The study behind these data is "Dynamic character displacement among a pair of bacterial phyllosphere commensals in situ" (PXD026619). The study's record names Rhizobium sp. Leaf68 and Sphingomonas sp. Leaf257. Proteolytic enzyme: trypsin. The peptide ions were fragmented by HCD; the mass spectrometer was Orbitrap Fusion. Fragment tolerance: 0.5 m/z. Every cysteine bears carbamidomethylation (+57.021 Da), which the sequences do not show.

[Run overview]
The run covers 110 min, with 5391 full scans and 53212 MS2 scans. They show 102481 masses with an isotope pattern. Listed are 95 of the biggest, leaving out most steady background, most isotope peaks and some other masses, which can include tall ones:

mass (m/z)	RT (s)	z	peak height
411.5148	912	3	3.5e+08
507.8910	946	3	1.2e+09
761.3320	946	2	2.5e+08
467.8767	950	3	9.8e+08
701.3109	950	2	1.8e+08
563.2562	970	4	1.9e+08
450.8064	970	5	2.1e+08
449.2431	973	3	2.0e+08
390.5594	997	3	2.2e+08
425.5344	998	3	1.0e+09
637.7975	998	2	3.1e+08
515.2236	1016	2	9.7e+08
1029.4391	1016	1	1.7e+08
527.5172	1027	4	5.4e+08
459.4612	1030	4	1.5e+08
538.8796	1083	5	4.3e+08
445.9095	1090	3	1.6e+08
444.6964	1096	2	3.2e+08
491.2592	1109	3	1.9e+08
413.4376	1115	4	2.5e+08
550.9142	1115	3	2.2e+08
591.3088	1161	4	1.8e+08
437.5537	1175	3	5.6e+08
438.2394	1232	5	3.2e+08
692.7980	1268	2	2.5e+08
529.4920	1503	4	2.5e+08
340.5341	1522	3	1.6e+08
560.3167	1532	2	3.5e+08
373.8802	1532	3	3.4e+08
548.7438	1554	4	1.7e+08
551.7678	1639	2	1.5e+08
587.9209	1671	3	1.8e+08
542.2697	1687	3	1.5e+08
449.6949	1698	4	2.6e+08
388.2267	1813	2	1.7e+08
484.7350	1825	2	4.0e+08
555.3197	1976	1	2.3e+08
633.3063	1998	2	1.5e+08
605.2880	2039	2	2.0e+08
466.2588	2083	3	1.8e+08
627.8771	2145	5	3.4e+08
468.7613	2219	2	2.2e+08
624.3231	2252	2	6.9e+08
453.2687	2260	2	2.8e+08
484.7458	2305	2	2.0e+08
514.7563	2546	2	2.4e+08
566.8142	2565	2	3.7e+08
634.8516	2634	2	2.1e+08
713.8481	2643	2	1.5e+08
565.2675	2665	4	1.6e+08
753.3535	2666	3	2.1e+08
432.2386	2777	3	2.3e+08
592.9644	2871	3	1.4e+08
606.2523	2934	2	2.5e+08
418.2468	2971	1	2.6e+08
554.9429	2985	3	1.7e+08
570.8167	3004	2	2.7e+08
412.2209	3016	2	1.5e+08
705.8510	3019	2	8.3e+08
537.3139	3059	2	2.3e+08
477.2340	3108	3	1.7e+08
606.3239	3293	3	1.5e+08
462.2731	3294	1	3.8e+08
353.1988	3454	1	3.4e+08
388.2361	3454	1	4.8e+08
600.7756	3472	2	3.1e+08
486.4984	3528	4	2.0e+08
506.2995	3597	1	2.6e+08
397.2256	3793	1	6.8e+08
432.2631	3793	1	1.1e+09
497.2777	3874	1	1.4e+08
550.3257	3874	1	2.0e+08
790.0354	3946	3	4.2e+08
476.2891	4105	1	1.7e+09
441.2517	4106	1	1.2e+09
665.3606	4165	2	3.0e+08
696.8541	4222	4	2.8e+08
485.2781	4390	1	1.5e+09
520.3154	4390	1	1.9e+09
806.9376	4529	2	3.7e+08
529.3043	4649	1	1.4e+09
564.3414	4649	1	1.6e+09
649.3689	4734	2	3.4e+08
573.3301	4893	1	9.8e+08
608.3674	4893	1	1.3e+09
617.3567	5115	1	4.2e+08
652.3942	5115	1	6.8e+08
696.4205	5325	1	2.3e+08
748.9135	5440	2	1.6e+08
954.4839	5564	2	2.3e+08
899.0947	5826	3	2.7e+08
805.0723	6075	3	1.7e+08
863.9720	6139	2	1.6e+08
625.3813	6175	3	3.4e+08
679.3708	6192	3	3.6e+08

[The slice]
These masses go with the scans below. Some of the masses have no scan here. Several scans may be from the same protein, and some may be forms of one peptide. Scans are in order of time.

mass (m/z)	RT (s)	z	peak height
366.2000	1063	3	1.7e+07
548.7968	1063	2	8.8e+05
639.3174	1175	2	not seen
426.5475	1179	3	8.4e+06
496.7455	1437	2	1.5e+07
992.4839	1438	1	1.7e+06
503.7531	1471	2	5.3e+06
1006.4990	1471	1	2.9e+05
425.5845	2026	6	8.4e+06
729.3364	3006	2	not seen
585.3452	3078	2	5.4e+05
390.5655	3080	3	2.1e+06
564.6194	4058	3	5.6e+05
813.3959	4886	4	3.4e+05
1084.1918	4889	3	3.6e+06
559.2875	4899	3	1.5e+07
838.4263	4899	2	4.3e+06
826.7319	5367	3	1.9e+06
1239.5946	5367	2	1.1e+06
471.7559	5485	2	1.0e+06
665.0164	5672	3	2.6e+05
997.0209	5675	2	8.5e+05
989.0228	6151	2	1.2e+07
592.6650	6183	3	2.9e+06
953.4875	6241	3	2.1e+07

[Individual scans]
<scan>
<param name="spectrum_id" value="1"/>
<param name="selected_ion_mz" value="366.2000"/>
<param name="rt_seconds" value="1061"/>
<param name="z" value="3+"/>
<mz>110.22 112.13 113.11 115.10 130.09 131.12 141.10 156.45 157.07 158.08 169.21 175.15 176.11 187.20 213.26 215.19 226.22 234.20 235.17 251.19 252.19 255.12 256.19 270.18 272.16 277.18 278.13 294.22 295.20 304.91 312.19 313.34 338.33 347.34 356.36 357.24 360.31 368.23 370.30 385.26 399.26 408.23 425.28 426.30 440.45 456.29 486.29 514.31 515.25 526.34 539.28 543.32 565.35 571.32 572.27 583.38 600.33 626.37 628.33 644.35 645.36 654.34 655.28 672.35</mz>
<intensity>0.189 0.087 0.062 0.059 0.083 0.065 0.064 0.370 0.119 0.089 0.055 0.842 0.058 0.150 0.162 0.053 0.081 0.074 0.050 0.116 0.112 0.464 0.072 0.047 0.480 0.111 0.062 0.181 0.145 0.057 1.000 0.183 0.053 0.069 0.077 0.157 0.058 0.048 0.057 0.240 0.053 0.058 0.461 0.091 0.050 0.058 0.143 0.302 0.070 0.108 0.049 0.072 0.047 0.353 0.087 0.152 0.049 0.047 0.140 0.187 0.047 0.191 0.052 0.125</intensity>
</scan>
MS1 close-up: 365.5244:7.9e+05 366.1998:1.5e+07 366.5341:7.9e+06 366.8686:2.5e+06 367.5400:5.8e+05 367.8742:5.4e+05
Interpretation: DRIEGTLHR - high
From: Fumarate hydratase class II (fumC, A0ABU5LU46, Sphingomonas sanguinis)
What each peak is: y1 (175.15), y2 (312.19), y3 (425.28), y3^2 (213.26), y4 (526.34), y5 (583.38), b2 (272.16), b3 (385.26), b4 (514.31), b5 (571.32), b6 (672.35), y2-H2O (294.22), y3-NH3 (408.23), y5-H2O (565.35), b3-NH3 (368.23), b5-H2O^2 (277.18), b6-H2O (654.34), imm(H) (110.22), y3+i (426.30), b4+i (515.25), b5+i (572.27), b6-H2O+i (655.28)

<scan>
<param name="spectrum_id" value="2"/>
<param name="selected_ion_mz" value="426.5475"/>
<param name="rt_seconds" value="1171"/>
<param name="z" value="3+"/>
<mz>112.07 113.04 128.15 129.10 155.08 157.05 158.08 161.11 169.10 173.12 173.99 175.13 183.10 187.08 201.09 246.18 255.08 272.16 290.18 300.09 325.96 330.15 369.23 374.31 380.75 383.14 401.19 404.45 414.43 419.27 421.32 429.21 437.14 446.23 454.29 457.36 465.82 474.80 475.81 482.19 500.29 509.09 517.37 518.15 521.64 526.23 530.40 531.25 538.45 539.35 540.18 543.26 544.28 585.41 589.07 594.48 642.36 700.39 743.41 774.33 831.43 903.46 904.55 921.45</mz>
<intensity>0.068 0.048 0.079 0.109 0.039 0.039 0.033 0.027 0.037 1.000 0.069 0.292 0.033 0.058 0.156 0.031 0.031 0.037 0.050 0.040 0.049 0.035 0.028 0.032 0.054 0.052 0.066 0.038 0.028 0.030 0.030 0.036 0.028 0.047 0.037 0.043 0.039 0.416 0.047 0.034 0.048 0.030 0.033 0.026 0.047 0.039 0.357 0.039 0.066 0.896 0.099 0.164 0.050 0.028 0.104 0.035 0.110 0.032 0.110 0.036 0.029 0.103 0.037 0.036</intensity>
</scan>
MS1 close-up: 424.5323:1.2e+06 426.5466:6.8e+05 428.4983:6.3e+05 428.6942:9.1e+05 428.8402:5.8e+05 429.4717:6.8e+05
Interpretation: TVEGMTVNRDR - fairly high
From: Fumarate hydratase class II (fumC, A0ABU5LU46, Sphingomonas sanguinis)
What each peak is: y1 (175.13), y2 (290.18), y6^2 (380.75), y8^2 (474.80), y9^2 (539.35), y10^2 (589.07), b2 (201.09), y5-NH3 (642.36), y6-NH3 (743.41), y9-H2O^2 (530.40), b2-H2O (183.10), a2 (173.12), y4-NH3 or b10-H2O^2 (543.26)

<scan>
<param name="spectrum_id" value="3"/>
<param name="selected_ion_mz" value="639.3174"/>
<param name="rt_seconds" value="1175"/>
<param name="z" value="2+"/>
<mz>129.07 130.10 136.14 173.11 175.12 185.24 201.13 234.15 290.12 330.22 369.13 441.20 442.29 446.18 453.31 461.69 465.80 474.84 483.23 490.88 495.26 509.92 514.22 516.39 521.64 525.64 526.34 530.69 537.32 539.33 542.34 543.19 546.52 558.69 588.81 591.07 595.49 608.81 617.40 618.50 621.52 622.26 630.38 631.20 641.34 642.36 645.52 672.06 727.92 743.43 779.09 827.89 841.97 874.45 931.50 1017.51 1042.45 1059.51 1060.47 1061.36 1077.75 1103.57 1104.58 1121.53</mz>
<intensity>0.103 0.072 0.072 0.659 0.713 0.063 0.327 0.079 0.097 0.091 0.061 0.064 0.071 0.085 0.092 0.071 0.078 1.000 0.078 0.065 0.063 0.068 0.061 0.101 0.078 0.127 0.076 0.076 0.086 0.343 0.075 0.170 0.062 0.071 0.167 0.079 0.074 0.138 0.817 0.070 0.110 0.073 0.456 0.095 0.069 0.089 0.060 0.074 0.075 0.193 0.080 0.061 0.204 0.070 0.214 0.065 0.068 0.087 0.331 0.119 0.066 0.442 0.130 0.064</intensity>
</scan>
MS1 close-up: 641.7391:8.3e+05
The same neutral mass as scan 2, in a different charge state and at about the same time. Shared peaks include that scan's b2, y1, y2, y8^2, y9^2 and y10^2.
Interpretation: TVEGMTVNRDR - fairly high
From: Fumarate hydratase class II (fumC, A0ABU5LU46, Sphingomonas sanguinis)
What each peak is: y1 (175.12), y2 (290.12), y8^2 (474.84), y9^2 (539.33), y10^2 (588.81), b2 (201.13), b3 (330.22), b10 (1103.57), y4-H2O (542.34), y5-H2O (641.34), y5-NH3 (642.36), y6-NH3 (743.43), y7-NH3 (874.45), y8-NH3 (931.50), y9-H2O (1059.51), y9-NH3 (1060.47), b4-H2O (369.13), a2 (173.11), y3 or y7^2 (446.18), y4-NH3 or b10-H2O^2 (543.19), precursor-H2O^2 (630.38), y9-NH3+i (1061.36), b10+i (1104.58)

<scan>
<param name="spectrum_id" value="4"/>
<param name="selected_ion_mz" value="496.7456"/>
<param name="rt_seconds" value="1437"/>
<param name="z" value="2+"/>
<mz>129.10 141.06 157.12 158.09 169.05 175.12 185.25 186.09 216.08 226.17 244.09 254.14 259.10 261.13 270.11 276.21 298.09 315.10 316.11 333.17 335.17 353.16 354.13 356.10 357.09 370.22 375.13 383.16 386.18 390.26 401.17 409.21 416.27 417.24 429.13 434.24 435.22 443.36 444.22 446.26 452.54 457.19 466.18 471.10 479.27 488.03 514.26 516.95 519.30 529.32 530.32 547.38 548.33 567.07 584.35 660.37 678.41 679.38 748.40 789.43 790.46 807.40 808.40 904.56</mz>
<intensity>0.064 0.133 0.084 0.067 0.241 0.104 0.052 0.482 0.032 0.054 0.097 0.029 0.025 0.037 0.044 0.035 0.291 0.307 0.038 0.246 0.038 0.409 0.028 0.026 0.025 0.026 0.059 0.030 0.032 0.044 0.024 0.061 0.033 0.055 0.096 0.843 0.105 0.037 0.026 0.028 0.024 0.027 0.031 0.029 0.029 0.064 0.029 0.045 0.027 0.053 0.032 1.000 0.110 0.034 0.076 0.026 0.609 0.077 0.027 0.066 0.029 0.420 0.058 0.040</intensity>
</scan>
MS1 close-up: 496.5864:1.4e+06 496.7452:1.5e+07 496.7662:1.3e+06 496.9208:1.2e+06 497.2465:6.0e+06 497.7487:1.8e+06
Interpretation: ANEMLTGTR - high
From: a variant or close relative of Fumarate hydratase class II (fumC, A0ABU5LU46, Sphingomonas sanguinis)
What each peak is: y1 (175.12), y2 (276.21), y3 (333.17), y4 (434.24), y5 (547.38), y6 (678.41), y7 (807.40), b2 (186.09), b3 (315.10), b4 (446.26), y1-H2O (157.12), y2-NH3 (259.10), y4-H2O (416.27), y4-NH3 (417.24), y5-H2O (529.32), y7-H2O (789.43), b2-NH3 (169.05), b3-NH3 (298.09), b4-NH3 (429.13), y4+i (435.22), y5+i (548.33), y6+i (679.38), y7+i (808.40)

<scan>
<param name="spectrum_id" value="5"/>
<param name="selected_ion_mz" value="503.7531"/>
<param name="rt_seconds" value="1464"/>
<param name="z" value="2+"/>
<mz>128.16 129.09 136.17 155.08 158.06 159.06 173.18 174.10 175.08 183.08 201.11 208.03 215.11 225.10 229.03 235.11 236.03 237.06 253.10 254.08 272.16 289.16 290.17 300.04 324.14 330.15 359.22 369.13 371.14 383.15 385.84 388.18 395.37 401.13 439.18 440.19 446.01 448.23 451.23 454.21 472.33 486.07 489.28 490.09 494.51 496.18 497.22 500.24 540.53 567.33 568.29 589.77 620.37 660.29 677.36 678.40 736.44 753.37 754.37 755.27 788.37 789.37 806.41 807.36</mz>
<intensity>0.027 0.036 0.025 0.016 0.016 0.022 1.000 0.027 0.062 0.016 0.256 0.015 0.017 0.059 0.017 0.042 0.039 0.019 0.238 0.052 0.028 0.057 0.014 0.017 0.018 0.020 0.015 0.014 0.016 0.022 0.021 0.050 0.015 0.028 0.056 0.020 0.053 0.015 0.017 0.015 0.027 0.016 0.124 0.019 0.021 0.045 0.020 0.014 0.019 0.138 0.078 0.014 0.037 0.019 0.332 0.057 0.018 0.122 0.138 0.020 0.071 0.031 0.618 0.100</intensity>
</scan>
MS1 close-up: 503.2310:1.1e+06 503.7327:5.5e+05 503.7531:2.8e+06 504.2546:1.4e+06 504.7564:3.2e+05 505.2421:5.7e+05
Interpretation: TVEGMTVNR - high
From: Fumarate hydratase class II (fumC, A0ABU5LU46, Sphingomonas sanguinis)
What each peak is: y1 (175.08), y2 (289.16), y3 (388.18), y4 (489.28), y5 (620.37), y6 (677.36), y7 (806.41), b2 (201.11), y2-NH3 (272.16), y4-NH3 (472.33), y7-H2O (788.37), a2 (173.18), y4+i (490.09), y6+i (678.40), y7+i (807.36)

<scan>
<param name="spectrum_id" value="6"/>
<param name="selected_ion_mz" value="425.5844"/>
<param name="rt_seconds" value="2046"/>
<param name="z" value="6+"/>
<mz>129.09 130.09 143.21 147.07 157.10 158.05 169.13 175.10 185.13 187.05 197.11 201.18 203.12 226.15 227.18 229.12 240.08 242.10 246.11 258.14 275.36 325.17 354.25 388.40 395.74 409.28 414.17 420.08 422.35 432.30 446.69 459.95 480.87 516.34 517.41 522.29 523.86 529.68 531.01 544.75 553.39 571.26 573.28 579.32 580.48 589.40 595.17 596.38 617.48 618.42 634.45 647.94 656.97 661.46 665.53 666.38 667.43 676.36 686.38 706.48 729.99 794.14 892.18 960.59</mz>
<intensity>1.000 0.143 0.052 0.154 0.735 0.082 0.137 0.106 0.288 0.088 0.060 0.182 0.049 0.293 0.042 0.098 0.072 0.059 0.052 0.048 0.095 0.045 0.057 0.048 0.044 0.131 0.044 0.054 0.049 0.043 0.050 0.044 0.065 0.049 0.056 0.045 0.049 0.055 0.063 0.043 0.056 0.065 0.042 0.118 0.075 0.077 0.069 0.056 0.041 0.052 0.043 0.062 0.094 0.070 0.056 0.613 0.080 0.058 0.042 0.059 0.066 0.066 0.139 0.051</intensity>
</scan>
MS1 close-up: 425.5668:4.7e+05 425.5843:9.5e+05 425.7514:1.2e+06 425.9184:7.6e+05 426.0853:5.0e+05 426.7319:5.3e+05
Interpretation: not identified

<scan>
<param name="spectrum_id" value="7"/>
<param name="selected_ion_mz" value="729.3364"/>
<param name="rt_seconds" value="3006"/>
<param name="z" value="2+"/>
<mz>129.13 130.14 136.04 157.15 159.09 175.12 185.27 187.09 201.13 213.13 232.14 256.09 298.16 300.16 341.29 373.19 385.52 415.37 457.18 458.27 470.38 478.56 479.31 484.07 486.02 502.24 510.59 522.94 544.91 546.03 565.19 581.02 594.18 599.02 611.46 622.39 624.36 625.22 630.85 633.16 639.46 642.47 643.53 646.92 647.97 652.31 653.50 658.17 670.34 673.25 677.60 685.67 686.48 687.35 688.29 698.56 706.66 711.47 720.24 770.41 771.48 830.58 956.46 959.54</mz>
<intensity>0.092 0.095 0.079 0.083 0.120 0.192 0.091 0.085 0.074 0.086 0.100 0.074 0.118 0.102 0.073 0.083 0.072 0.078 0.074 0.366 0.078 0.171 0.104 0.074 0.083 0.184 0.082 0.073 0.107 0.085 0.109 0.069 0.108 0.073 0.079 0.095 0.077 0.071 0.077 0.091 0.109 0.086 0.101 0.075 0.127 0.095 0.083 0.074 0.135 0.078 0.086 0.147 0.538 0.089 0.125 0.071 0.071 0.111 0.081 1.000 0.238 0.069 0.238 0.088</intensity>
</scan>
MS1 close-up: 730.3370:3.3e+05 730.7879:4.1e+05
Interpretation: DSLGEWPSQPEGR - high
From: Dual-specificity RNA methyltransferase RlmN (rlmN, A0A147I368, Sphingomonas sanguinis)
What each peak is: y2 (232.14), y4 (458.27), y6 (673.25), y7 (770.41), y8 (956.46), b4 (373.19), b5 (502.24), b6 (688.29), y1-H2O (157.15), b3-H2O (298.16), b5-H2O (484.07), b6-H2O (670.34), y1 or a2 (175.12), precursor-H2O^2 (720.24), imm(W) (159.09), y7+i (771.48)

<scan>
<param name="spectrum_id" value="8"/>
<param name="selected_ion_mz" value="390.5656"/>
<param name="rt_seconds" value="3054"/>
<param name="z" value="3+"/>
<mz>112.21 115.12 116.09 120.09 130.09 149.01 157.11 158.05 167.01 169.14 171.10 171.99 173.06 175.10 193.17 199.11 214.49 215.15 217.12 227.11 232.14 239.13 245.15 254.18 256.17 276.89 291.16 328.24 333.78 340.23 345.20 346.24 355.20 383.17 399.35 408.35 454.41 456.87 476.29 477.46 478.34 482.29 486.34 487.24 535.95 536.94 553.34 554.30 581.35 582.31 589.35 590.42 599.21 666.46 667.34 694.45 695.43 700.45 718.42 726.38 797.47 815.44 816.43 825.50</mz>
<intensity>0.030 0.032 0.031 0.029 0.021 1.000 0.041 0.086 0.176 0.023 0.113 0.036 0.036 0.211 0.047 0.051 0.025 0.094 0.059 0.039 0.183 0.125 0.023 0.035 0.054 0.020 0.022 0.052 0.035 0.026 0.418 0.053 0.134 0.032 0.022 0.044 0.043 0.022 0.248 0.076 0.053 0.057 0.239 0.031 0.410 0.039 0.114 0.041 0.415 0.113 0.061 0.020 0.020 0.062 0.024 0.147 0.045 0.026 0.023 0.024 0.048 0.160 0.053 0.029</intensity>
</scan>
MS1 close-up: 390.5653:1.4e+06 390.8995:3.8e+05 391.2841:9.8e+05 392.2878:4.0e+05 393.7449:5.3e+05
Interpretation: VVRPELMLGR - high
From: Fumarate hydratase class II (fumC, A0ABU5LU46, Sphingomonas sanguinis)
What each peak is: y1 (175.10), y2 (232.14), y3 (345.20), y4 (476.29), y4^2 (239.13), y5 (589.35), y6 (718.42), y7 (815.44), y7^2 (408.35), y8^2 (486.34), y9^2 (535.95), b2 (199.11), b3 (355.20), b5 (581.35), b5^2 (291.16), b6 (694.45), b7 (825.50), y1-H2O (157.11), y1-NH3 (158.05), y2-NH3 (215.15), y3-NH3 (328.24), a2 (171.10), a5 (553.34), y4+i (477.46), b5+i (582.31), y5+i (590.42), b6+i (695.43), y7+i (816.43)

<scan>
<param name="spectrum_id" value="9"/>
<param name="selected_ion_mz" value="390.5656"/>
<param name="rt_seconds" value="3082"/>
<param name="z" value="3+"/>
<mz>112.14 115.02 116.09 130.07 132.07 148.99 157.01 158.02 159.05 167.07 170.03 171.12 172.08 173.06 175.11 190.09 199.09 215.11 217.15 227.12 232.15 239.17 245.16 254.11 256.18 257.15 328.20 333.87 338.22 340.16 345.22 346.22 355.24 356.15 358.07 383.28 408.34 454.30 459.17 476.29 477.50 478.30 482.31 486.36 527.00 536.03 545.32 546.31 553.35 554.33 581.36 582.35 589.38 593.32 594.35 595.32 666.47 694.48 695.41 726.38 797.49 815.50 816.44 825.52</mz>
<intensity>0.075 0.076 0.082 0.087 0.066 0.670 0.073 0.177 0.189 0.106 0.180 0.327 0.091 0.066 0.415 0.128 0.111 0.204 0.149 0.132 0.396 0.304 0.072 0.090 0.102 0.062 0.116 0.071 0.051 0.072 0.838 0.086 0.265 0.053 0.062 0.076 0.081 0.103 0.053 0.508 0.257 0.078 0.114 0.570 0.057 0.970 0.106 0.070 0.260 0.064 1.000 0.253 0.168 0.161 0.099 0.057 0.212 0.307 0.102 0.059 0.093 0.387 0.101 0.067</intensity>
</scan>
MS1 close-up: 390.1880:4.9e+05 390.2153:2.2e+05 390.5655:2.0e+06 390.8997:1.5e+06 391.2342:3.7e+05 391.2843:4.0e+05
The same precursor as scan 8 and at about the same time. The peaks in common include scan 8's y2, y3, y4, y5, y7, y7^2, y8^2 and y9^2.
Interpretation: VVRPELMLGR - high
From: Fumarate hydratase class II (fumC, A0ABU5LU46, Sphingomonas sanguinis)
What each peak is: y1 (175.11), y2 (232.15), y3 (345.22), y4 (476.29), y5 (589.38), y7 (815.50), y7^2 (408.34), y8^2 (486.36), y9^2 (536.03), b2 (199.09), b3 (355.24), b5 (581.36), b6 (694.48), b7 (825.52), y2-NH3 (215.11), y3-NH3 (328.20), y4-NH3 (459.17), y9-H2O^2 (527.00), b3-NH3 (338.22), a2 (171.12), y7-H2O or a7 (797.49), b3+i (356.15), b5+i (582.35), b6+i (695.41), y7+i (816.44)

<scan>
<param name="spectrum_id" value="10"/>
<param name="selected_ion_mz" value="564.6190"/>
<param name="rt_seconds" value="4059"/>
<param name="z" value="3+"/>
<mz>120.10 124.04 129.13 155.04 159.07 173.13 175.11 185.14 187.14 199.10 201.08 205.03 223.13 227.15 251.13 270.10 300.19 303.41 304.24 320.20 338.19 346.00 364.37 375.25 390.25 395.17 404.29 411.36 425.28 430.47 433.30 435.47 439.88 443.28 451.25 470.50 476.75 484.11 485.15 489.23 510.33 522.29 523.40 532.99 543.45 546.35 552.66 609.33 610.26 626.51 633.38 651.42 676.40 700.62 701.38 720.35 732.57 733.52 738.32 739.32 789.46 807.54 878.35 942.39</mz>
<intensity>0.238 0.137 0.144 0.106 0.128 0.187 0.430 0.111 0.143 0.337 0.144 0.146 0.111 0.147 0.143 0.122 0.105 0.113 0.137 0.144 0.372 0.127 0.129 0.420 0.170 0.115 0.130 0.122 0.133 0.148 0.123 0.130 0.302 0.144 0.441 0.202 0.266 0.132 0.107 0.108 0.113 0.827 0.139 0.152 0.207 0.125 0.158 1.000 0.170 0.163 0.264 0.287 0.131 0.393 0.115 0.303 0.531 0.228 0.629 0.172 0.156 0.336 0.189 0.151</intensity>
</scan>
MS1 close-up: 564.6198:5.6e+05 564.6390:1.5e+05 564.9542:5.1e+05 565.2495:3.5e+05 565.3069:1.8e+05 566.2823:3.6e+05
Interpretation: SIHLLSVGM(ox)ESFAER - high
From: Fumarate hydratase class II (fumC, A0ABU5LU46, Sphingomonas sanguinis)
What each peak is: y1 (175.11), y2 (304.24), y3 (375.25), y4 (522.29), y5 (609.33), y6 (738.32), y7^2 (443.28), y8 (942.39), b2 (201.08), b3 (338.19), b4 (451.25), b6 (651.42), b8 (807.54), b8^2 (404.29), y6-H2O (720.35), b3-H2O (320.20), b4-H2O (433.30), b5-H2O (546.35), b6-H2O (633.38), b8-H2O (789.46), a2 (173.13), imm(F) (120.10), y4+i (523.40), y5+i (610.26), y6+i (739.32)

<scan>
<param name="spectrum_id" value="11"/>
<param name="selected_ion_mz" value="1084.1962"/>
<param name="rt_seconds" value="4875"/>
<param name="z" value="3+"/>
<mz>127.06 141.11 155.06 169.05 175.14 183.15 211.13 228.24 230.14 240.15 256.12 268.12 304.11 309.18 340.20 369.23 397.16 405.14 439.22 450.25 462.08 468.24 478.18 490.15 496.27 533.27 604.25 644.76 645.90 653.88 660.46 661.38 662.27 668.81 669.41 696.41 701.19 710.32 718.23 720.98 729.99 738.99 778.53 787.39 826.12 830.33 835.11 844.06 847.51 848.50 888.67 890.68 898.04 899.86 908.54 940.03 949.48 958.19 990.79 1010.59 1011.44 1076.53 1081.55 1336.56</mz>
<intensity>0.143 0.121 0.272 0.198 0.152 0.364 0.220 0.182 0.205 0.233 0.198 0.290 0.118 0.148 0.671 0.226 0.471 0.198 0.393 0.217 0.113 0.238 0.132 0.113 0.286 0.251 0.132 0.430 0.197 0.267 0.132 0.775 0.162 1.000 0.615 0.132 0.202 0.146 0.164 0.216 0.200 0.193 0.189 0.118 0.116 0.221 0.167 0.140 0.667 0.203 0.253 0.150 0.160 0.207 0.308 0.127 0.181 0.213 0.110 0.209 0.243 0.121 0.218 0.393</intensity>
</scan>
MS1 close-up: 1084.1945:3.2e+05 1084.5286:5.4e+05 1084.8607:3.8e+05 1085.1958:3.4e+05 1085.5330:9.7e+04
Interpretation: TQNATTRTETDSIGPIEVPASAYWGAQTER - high
From: Fumarate hydratase class II (fumC, A0ABU5LU46, Sphingomonas sanguinis)
What each peak is: y1 (175.14), y2 (304.11), y3 (405.14), y4 (533.27), y5 (604.25), y6 (661.38), y7 (847.51), y8 (1010.59), y9 (1081.55), y12 (1336.56), y12^2 (668.81), b2 (230.14), b12^2 (653.88), b13^2 (710.32), b14^2 (738.99), b15^2 (787.39), b16^2 (844.06), b17^2 (908.54), b18^2 (958.19), b4-H2O (397.16), b15-H2O^2 (778.53), b16-H2O^2 (835.11), a10 or b21-H2O^2 (1076.53), y6+i (662.27), y7+i (848.50)

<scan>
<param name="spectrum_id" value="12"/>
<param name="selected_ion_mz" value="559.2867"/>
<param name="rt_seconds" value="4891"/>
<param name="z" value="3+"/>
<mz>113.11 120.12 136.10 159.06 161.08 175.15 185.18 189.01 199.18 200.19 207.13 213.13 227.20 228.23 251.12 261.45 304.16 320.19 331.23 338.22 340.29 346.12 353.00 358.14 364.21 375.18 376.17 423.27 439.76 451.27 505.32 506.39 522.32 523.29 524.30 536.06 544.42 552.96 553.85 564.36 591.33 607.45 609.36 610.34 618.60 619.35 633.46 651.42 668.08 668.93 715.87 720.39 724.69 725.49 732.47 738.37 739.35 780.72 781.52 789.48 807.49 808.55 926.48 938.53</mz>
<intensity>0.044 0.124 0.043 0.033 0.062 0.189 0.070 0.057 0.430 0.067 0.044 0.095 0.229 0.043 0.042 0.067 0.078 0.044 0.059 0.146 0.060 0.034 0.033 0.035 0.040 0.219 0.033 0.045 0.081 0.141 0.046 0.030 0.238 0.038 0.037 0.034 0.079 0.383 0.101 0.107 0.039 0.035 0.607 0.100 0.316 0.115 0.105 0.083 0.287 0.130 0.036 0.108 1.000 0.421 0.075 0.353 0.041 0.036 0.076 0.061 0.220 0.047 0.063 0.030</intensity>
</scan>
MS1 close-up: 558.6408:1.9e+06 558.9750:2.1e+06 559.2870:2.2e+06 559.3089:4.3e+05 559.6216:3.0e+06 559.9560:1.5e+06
Relative to scan 10, this peptide measures about 16.00 Da lighter. Shared peaks include scan 10's b6, b8, y1, y2, y3, y4, y5 and y6. Moved by the same mass: scan 10's y8 to 926.48.
Interpretation: SIHLLSVGMESFAER - high
From: Fumarate hydratase class II (fumC, A0ABU5LU46, Sphingomonas sanguinis)
What each peak is: y1 (175.15), y2 (304.16), y3 (375.18), y4 (522.32), y5 (609.36), y6 (738.37), y8 (926.48), b3 (338.22), b4 (451.27), b5 (564.36), b6 (651.42), b8 (807.49), b9 (938.53), y5-H2O (591.33), y6-H2O (720.39), b3-H2O (320.19), b6-H2O (633.46), b7-H2O (732.47), b8-H2O (789.48), a4 (423.27), imm(F) (120.12), y3+i (376.17), y4+i (523.29), y5+i (610.34), y6+i (739.35), b8+i (808.55)

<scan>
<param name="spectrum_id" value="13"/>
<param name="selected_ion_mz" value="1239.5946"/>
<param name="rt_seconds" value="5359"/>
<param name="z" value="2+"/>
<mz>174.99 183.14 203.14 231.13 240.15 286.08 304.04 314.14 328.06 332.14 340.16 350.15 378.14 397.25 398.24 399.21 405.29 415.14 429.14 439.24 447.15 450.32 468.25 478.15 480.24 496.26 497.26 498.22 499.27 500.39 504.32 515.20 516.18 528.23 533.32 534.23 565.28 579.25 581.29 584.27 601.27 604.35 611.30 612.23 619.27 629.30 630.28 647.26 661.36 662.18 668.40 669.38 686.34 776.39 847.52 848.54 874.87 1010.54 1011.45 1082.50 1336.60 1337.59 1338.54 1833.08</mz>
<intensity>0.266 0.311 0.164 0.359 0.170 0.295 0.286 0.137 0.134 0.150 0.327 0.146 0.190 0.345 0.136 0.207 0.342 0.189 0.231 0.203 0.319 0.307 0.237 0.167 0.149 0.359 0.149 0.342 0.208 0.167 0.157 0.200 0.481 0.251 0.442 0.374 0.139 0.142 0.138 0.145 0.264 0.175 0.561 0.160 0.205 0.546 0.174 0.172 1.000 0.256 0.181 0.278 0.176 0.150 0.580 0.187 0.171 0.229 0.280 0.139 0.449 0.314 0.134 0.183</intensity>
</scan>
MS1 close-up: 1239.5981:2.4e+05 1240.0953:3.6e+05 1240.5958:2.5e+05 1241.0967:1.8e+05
Against scan 11, the neutral mass is about 772.39 Da lighter. Shared peaks include that scan's y1, y3, y4, y5, y6, y7, y8 and y12.
Interpretation: TETDSIGPIEVPASAYWGAQTER - high
From: Fumarate hydratase class II (fumC, A0ABU5LU46, Sphingomonas sanguinis)
What each peak is: y1 (174.99), y3 (405.29), y4 (533.32), y5 (604.35), y6 (661.36), y7 (847.52), y8 (1010.54), y12 (1336.60), b2 (231.13), b3 (332.14), b4 (447.15), b6 (647.26), y2-H2O (286.08), y4-H2O (515.20), b3-H2O (314.14), b4-H2O (429.14), b5-H2O (516.18), b6-H2O (629.30), b7-H2O (686.34), a2 (203.14), a6 (619.27), y2 or a3 (304.04), b6-H2O+i (630.28), y6+i (662.18), y7+i (848.54), y12+i (1337.59)

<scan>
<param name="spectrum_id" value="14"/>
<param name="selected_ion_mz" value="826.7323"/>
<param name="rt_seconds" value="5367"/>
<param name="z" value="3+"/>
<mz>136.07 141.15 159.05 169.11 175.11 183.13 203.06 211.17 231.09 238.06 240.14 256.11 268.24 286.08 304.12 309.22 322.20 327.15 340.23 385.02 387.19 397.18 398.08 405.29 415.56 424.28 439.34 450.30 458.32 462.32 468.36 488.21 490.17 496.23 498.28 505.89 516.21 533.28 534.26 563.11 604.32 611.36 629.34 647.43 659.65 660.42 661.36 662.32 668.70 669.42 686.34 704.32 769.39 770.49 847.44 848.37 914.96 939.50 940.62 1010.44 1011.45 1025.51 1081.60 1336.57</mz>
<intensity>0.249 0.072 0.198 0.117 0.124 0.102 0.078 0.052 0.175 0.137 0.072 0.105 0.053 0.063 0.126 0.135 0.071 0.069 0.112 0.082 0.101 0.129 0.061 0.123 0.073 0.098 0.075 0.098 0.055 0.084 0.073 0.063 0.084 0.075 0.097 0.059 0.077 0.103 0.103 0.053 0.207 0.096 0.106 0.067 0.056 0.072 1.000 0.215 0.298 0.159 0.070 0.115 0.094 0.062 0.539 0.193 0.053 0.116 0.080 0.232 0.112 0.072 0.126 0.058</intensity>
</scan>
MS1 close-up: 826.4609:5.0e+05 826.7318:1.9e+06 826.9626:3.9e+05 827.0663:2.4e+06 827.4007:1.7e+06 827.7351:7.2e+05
Same neutral mass as scan 13, at another charge and at about the same time. Recurring here: scan 13's y1, y3, y4, y5, y6, y7, y8 and y12.
Interpretation: TETDSIGPIEVPASAYWGAQTER - high
From: Fumarate hydratase class II (fumC, A0ABU5LU46, Sphingomonas sanguinis)
What each peak is: y1 (175.11), y2 (304.12), y3 (405.29), y4 (533.28), y5 (604.32), y6 (661.36), y7 (847.44), y7^2 (424.28), y8 (1010.44), y8^2 (505.89), y9 (1081.60), y12 (1336.57), y12^2 (668.70), b2 (231.09), b5 (534.26), b7 (704.32), y2-H2O (286.08), y3-H2O (387.19), b6-H2O (629.34), b7-H2O (686.34), b10-H2O (1025.51), b12-H2O^2 or y11-H2O^2 (611.36), imm(Y) (136.07), imm(W) (159.05), y6+i (662.32), y7+i (848.37), y8+i (1011.45)

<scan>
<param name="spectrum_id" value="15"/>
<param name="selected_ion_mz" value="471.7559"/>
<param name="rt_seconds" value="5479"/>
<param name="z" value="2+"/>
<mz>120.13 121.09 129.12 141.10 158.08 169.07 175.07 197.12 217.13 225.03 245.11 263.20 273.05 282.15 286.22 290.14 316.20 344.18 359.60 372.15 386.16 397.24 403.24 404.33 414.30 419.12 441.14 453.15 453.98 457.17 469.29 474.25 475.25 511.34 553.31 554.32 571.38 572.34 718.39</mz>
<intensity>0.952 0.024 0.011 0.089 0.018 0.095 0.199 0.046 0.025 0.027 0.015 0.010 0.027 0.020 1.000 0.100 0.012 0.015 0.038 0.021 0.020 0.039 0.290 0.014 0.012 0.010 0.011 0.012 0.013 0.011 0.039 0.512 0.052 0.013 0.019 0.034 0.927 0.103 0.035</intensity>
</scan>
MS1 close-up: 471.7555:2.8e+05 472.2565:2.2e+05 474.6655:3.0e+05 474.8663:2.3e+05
Interpretation: (pyro)-QLFPALDR - high
From: Fumarate hydratase class II (fumC, A0ABU5LU46, Sphingomonas sanguinis)
What each peak is: y1 (175.07), y2 (290.14), y3 (403.24), y4 (474.25), y5 (571.38), y5^2 (286.22), y6 (718.39), y6^2 (359.60), b2 (225.03), b3 (372.15), b4 (469.29), y2-NH3 (273.05), y3-NH3 (386.16), y5-NH3 (554.32), a2 (197.12), imm(F) (120.13), y3+i (404.33), y4+i (475.25), y5+i (572.34)

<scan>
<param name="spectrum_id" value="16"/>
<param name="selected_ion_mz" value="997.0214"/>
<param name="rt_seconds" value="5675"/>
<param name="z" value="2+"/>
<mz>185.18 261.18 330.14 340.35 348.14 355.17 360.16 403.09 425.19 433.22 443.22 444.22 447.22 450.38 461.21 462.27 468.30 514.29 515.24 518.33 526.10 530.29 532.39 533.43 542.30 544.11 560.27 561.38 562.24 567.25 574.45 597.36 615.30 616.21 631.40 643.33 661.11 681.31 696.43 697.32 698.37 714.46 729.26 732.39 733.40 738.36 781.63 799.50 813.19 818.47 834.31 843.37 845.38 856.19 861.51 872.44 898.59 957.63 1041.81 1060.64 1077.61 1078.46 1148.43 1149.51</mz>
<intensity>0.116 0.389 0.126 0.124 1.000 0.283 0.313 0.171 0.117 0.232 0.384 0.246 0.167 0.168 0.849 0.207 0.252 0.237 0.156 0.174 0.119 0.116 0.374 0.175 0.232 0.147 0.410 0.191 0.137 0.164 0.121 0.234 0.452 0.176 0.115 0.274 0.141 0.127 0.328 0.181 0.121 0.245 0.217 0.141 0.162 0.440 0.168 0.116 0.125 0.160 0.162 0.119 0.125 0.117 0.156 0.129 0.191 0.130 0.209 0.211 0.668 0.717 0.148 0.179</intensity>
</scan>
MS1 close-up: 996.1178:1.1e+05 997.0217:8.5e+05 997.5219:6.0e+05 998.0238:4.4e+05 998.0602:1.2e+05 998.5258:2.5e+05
Interpretation: SLM(ox)LVTALAPEIGYDNAAK - high
From: Fumarate hydratase class II (fumC, A0ABU5LU46, Sphingomonas sanguinis)
What each peak is: y4 (403.09), y5 (518.33), y6 (681.31), y7 (738.36), y10 (1077.61), y11 (1148.43), y12^2 (631.40), b3 (348.14), b4 (461.21), b5 (560.27), b7 (732.39), b8 (845.38), b3-H2O (330.14), b4-H2O (443.22), b5-H2O (542.30), b6-H2O (643.33), b7-H2O (714.46), a4 (433.22), b4+i (462.27), b5+i (561.38)

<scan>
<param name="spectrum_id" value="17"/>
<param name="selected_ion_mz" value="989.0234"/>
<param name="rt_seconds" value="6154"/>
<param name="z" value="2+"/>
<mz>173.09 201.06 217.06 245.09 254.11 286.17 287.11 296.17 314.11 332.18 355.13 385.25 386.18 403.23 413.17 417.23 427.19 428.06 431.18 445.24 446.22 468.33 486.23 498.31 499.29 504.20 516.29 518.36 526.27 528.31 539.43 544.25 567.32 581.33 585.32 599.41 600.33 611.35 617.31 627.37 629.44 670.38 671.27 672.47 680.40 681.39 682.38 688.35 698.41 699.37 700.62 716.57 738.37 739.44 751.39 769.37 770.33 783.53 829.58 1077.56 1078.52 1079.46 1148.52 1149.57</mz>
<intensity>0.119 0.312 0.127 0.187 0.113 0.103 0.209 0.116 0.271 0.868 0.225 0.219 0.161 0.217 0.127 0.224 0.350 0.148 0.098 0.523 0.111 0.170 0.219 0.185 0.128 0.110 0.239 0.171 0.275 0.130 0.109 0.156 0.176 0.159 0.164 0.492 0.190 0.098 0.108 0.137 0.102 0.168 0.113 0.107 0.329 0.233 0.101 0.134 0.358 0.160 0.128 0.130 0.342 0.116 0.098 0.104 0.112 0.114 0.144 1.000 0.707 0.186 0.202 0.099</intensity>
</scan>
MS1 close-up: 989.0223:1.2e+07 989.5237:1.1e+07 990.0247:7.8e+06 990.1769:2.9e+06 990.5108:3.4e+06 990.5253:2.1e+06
Compared with scan 16, this peptide measures about 16.00 Da lighter. The peaks in common include scan 16's y4, y5, y7, y10 and y11. Moved by the same mass: scan 16's b3 to 332.18, b4 to 445.24, b5 to 544.25, b8 to 829.58.
Interpretation: SLMLVTALAPEIGYDNAAK - high
From: Fumarate hydratase class II (fumC, A0ABU5LU46, Sphingomonas sanguinis)
What each peak is: y4 (403.23), y5 (518.36), y7 (738.37), y10 (1077.56), y10^2 (539.43), y11 (1148.52), b2 (201.06), b3 (332.18), b4 (445.24), b5 (544.25), b8 (829.58), y4-H2O (385.25), b3-H2O (314.11), b4-H2O (427.19), b5-H2O (526.27), b6-H2O (627.37), b7-H2O (698.41), a2 (173.09), a4 (417.23), a5 (516.29), a6 (617.31), a7 (688.35), b4+i (446.22), b7-H2O+i (699.37), y7+i (739.44), y10+i (1078.52), y11+i (1149.57)

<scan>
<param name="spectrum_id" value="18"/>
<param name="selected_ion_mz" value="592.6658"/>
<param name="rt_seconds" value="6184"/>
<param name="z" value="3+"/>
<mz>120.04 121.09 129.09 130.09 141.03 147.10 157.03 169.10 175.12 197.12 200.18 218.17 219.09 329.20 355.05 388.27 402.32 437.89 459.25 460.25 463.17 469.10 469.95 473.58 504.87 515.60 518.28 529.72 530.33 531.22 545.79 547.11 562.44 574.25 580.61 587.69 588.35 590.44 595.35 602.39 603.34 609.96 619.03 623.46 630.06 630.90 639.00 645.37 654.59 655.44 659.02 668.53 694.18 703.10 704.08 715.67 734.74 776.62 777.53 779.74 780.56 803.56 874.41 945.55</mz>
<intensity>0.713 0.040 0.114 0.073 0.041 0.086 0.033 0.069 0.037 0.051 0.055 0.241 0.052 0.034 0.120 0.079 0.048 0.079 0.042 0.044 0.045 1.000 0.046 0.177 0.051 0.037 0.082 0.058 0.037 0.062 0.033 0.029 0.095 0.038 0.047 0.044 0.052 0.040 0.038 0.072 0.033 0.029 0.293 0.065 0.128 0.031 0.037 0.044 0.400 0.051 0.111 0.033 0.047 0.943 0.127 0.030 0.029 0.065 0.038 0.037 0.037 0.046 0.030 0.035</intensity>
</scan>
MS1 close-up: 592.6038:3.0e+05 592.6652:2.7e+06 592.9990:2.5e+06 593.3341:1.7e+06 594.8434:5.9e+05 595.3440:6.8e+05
Interpretation: (pyro)-QLFPALDRLHAALEAK - high
From: Fumarate hydratase class II (fumC, A0ABU5LU46, Sphingomonas sanguinis)
What each peak is: y1 (147.10), y2 (218.17), y4 (460.25), y5 (531.22), y6 (602.39), y9^2 (504.87), y10^2 (562.44), y11^2 (619.03), y12^2 (654.59), y13^2 (703.10), y14^2 (776.62), y14^3 (518.28), b11^2 (623.46), b12^2 (659.02), y1-H2O (129.09), y3-H2O (329.20), b3-NH3 (355.05), a2 (197.12), b4 or y13^3 (469.10), imm(F) (120.04), y6+i (603.34)

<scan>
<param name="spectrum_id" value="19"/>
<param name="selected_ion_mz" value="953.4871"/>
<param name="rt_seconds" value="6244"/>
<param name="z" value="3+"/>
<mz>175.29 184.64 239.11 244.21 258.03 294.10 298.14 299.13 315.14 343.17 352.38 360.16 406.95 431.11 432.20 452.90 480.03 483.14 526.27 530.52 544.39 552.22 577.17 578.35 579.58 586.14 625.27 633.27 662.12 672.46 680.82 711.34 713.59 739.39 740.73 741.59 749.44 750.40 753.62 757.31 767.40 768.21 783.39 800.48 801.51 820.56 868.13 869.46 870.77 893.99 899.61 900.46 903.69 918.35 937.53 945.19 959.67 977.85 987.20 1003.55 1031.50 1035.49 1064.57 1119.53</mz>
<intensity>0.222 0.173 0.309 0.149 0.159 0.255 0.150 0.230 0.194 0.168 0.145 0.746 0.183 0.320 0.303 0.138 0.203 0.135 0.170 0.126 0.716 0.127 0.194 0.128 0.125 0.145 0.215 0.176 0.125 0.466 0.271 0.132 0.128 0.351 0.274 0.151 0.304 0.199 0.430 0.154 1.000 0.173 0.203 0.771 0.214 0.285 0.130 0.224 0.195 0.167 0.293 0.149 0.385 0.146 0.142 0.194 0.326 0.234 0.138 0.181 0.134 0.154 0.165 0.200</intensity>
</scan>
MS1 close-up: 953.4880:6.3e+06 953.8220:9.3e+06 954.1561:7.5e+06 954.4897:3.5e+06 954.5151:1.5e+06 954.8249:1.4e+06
Interpretation: THLQDATPLTLGQEFSGYVQQLANAR - high
From: Fumarate hydratase class II (fumC, A0ABU5LU46, Sphingomonas sanguinis)
What each peak is: y1 (175.29), y3 (360.16), y4 (431.11), y5 (544.39), y6 (672.46), y7 (800.48), y8 (899.61), y10 (1119.53), b2 (239.11), b3 (352.38), b5^2 (298.14), b7 (767.40), b14^2 (753.62), b16^2 (870.77), y3-NH3 (343.17), y5-H2O (526.27), y7-NH3 (783.39), b7-H2O (749.44), b7+i (768.21), y7+i (801.51), y8+i (900.46)

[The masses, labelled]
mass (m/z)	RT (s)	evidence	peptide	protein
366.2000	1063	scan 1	DRIEGTLHR	fumC
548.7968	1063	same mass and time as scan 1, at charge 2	DRIEGTLHR	fumC
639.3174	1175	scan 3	TVEGMTVNRDR	fumC
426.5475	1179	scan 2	TVEGMTVNRDR	fumC
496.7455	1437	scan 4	ANEMLTGTR	a variant or close relative of fumC
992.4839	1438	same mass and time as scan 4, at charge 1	ANEMLTGTR	a variant or close relative of fumC
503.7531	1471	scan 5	TVEGMTVNR	fumC
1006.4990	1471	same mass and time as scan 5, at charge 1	TVEGMTVNR	fumC
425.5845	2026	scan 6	unknown	-
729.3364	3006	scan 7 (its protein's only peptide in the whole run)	DSLGEWPSQPEGR	rlmN (rests on one peptide)
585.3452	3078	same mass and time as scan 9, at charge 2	VVRPELMLGR	fumC
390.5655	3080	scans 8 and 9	VVRPELMLGR	fumC
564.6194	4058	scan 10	SIHLLSVGM(ox)ESFAER	fumC
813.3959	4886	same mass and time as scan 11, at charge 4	TQNATTRTETDSIGPIEVPASAYWGAQTER	fumC
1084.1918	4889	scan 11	TQNATTRTETDSIGPIEVPASAYWGAQTER	fumC
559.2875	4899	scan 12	SIHLLSVGMESFAER	fumC
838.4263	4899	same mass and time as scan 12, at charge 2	SIHLLSVGMESFAER	fumC
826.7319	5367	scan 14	TETDSIGPIEVPASAYWGAQTER	fumC
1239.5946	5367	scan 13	TETDSIGPIEVPASAYWGAQTER	fumC
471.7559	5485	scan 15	(pyro)-QLFPALDR	fumC
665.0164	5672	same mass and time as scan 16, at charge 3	SLM(ox)LVTALAPEIGYDNAAK	fumC
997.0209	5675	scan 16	SLM(ox)LVTALAPEIGYDNAAK	fumC
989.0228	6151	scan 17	SLMLVTALAPEIGYDNAAK	fumC
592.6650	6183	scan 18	(pyro)-QLFPALDRLHAALEAK	fumC
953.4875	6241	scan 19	THLQDATPLTLGQEFSGYVQQLANAR	fumC

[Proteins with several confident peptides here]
- Scans 1, 2, 3, 4, 5, 8, 9, 10, 11, 12, 13, 14, 15, 16, 17, 18 and 19: 12 peptides of Fumarate hydratase class II (fumC, A0ABU5LU46, Sphingomonas sanguinis) or of its close relatives.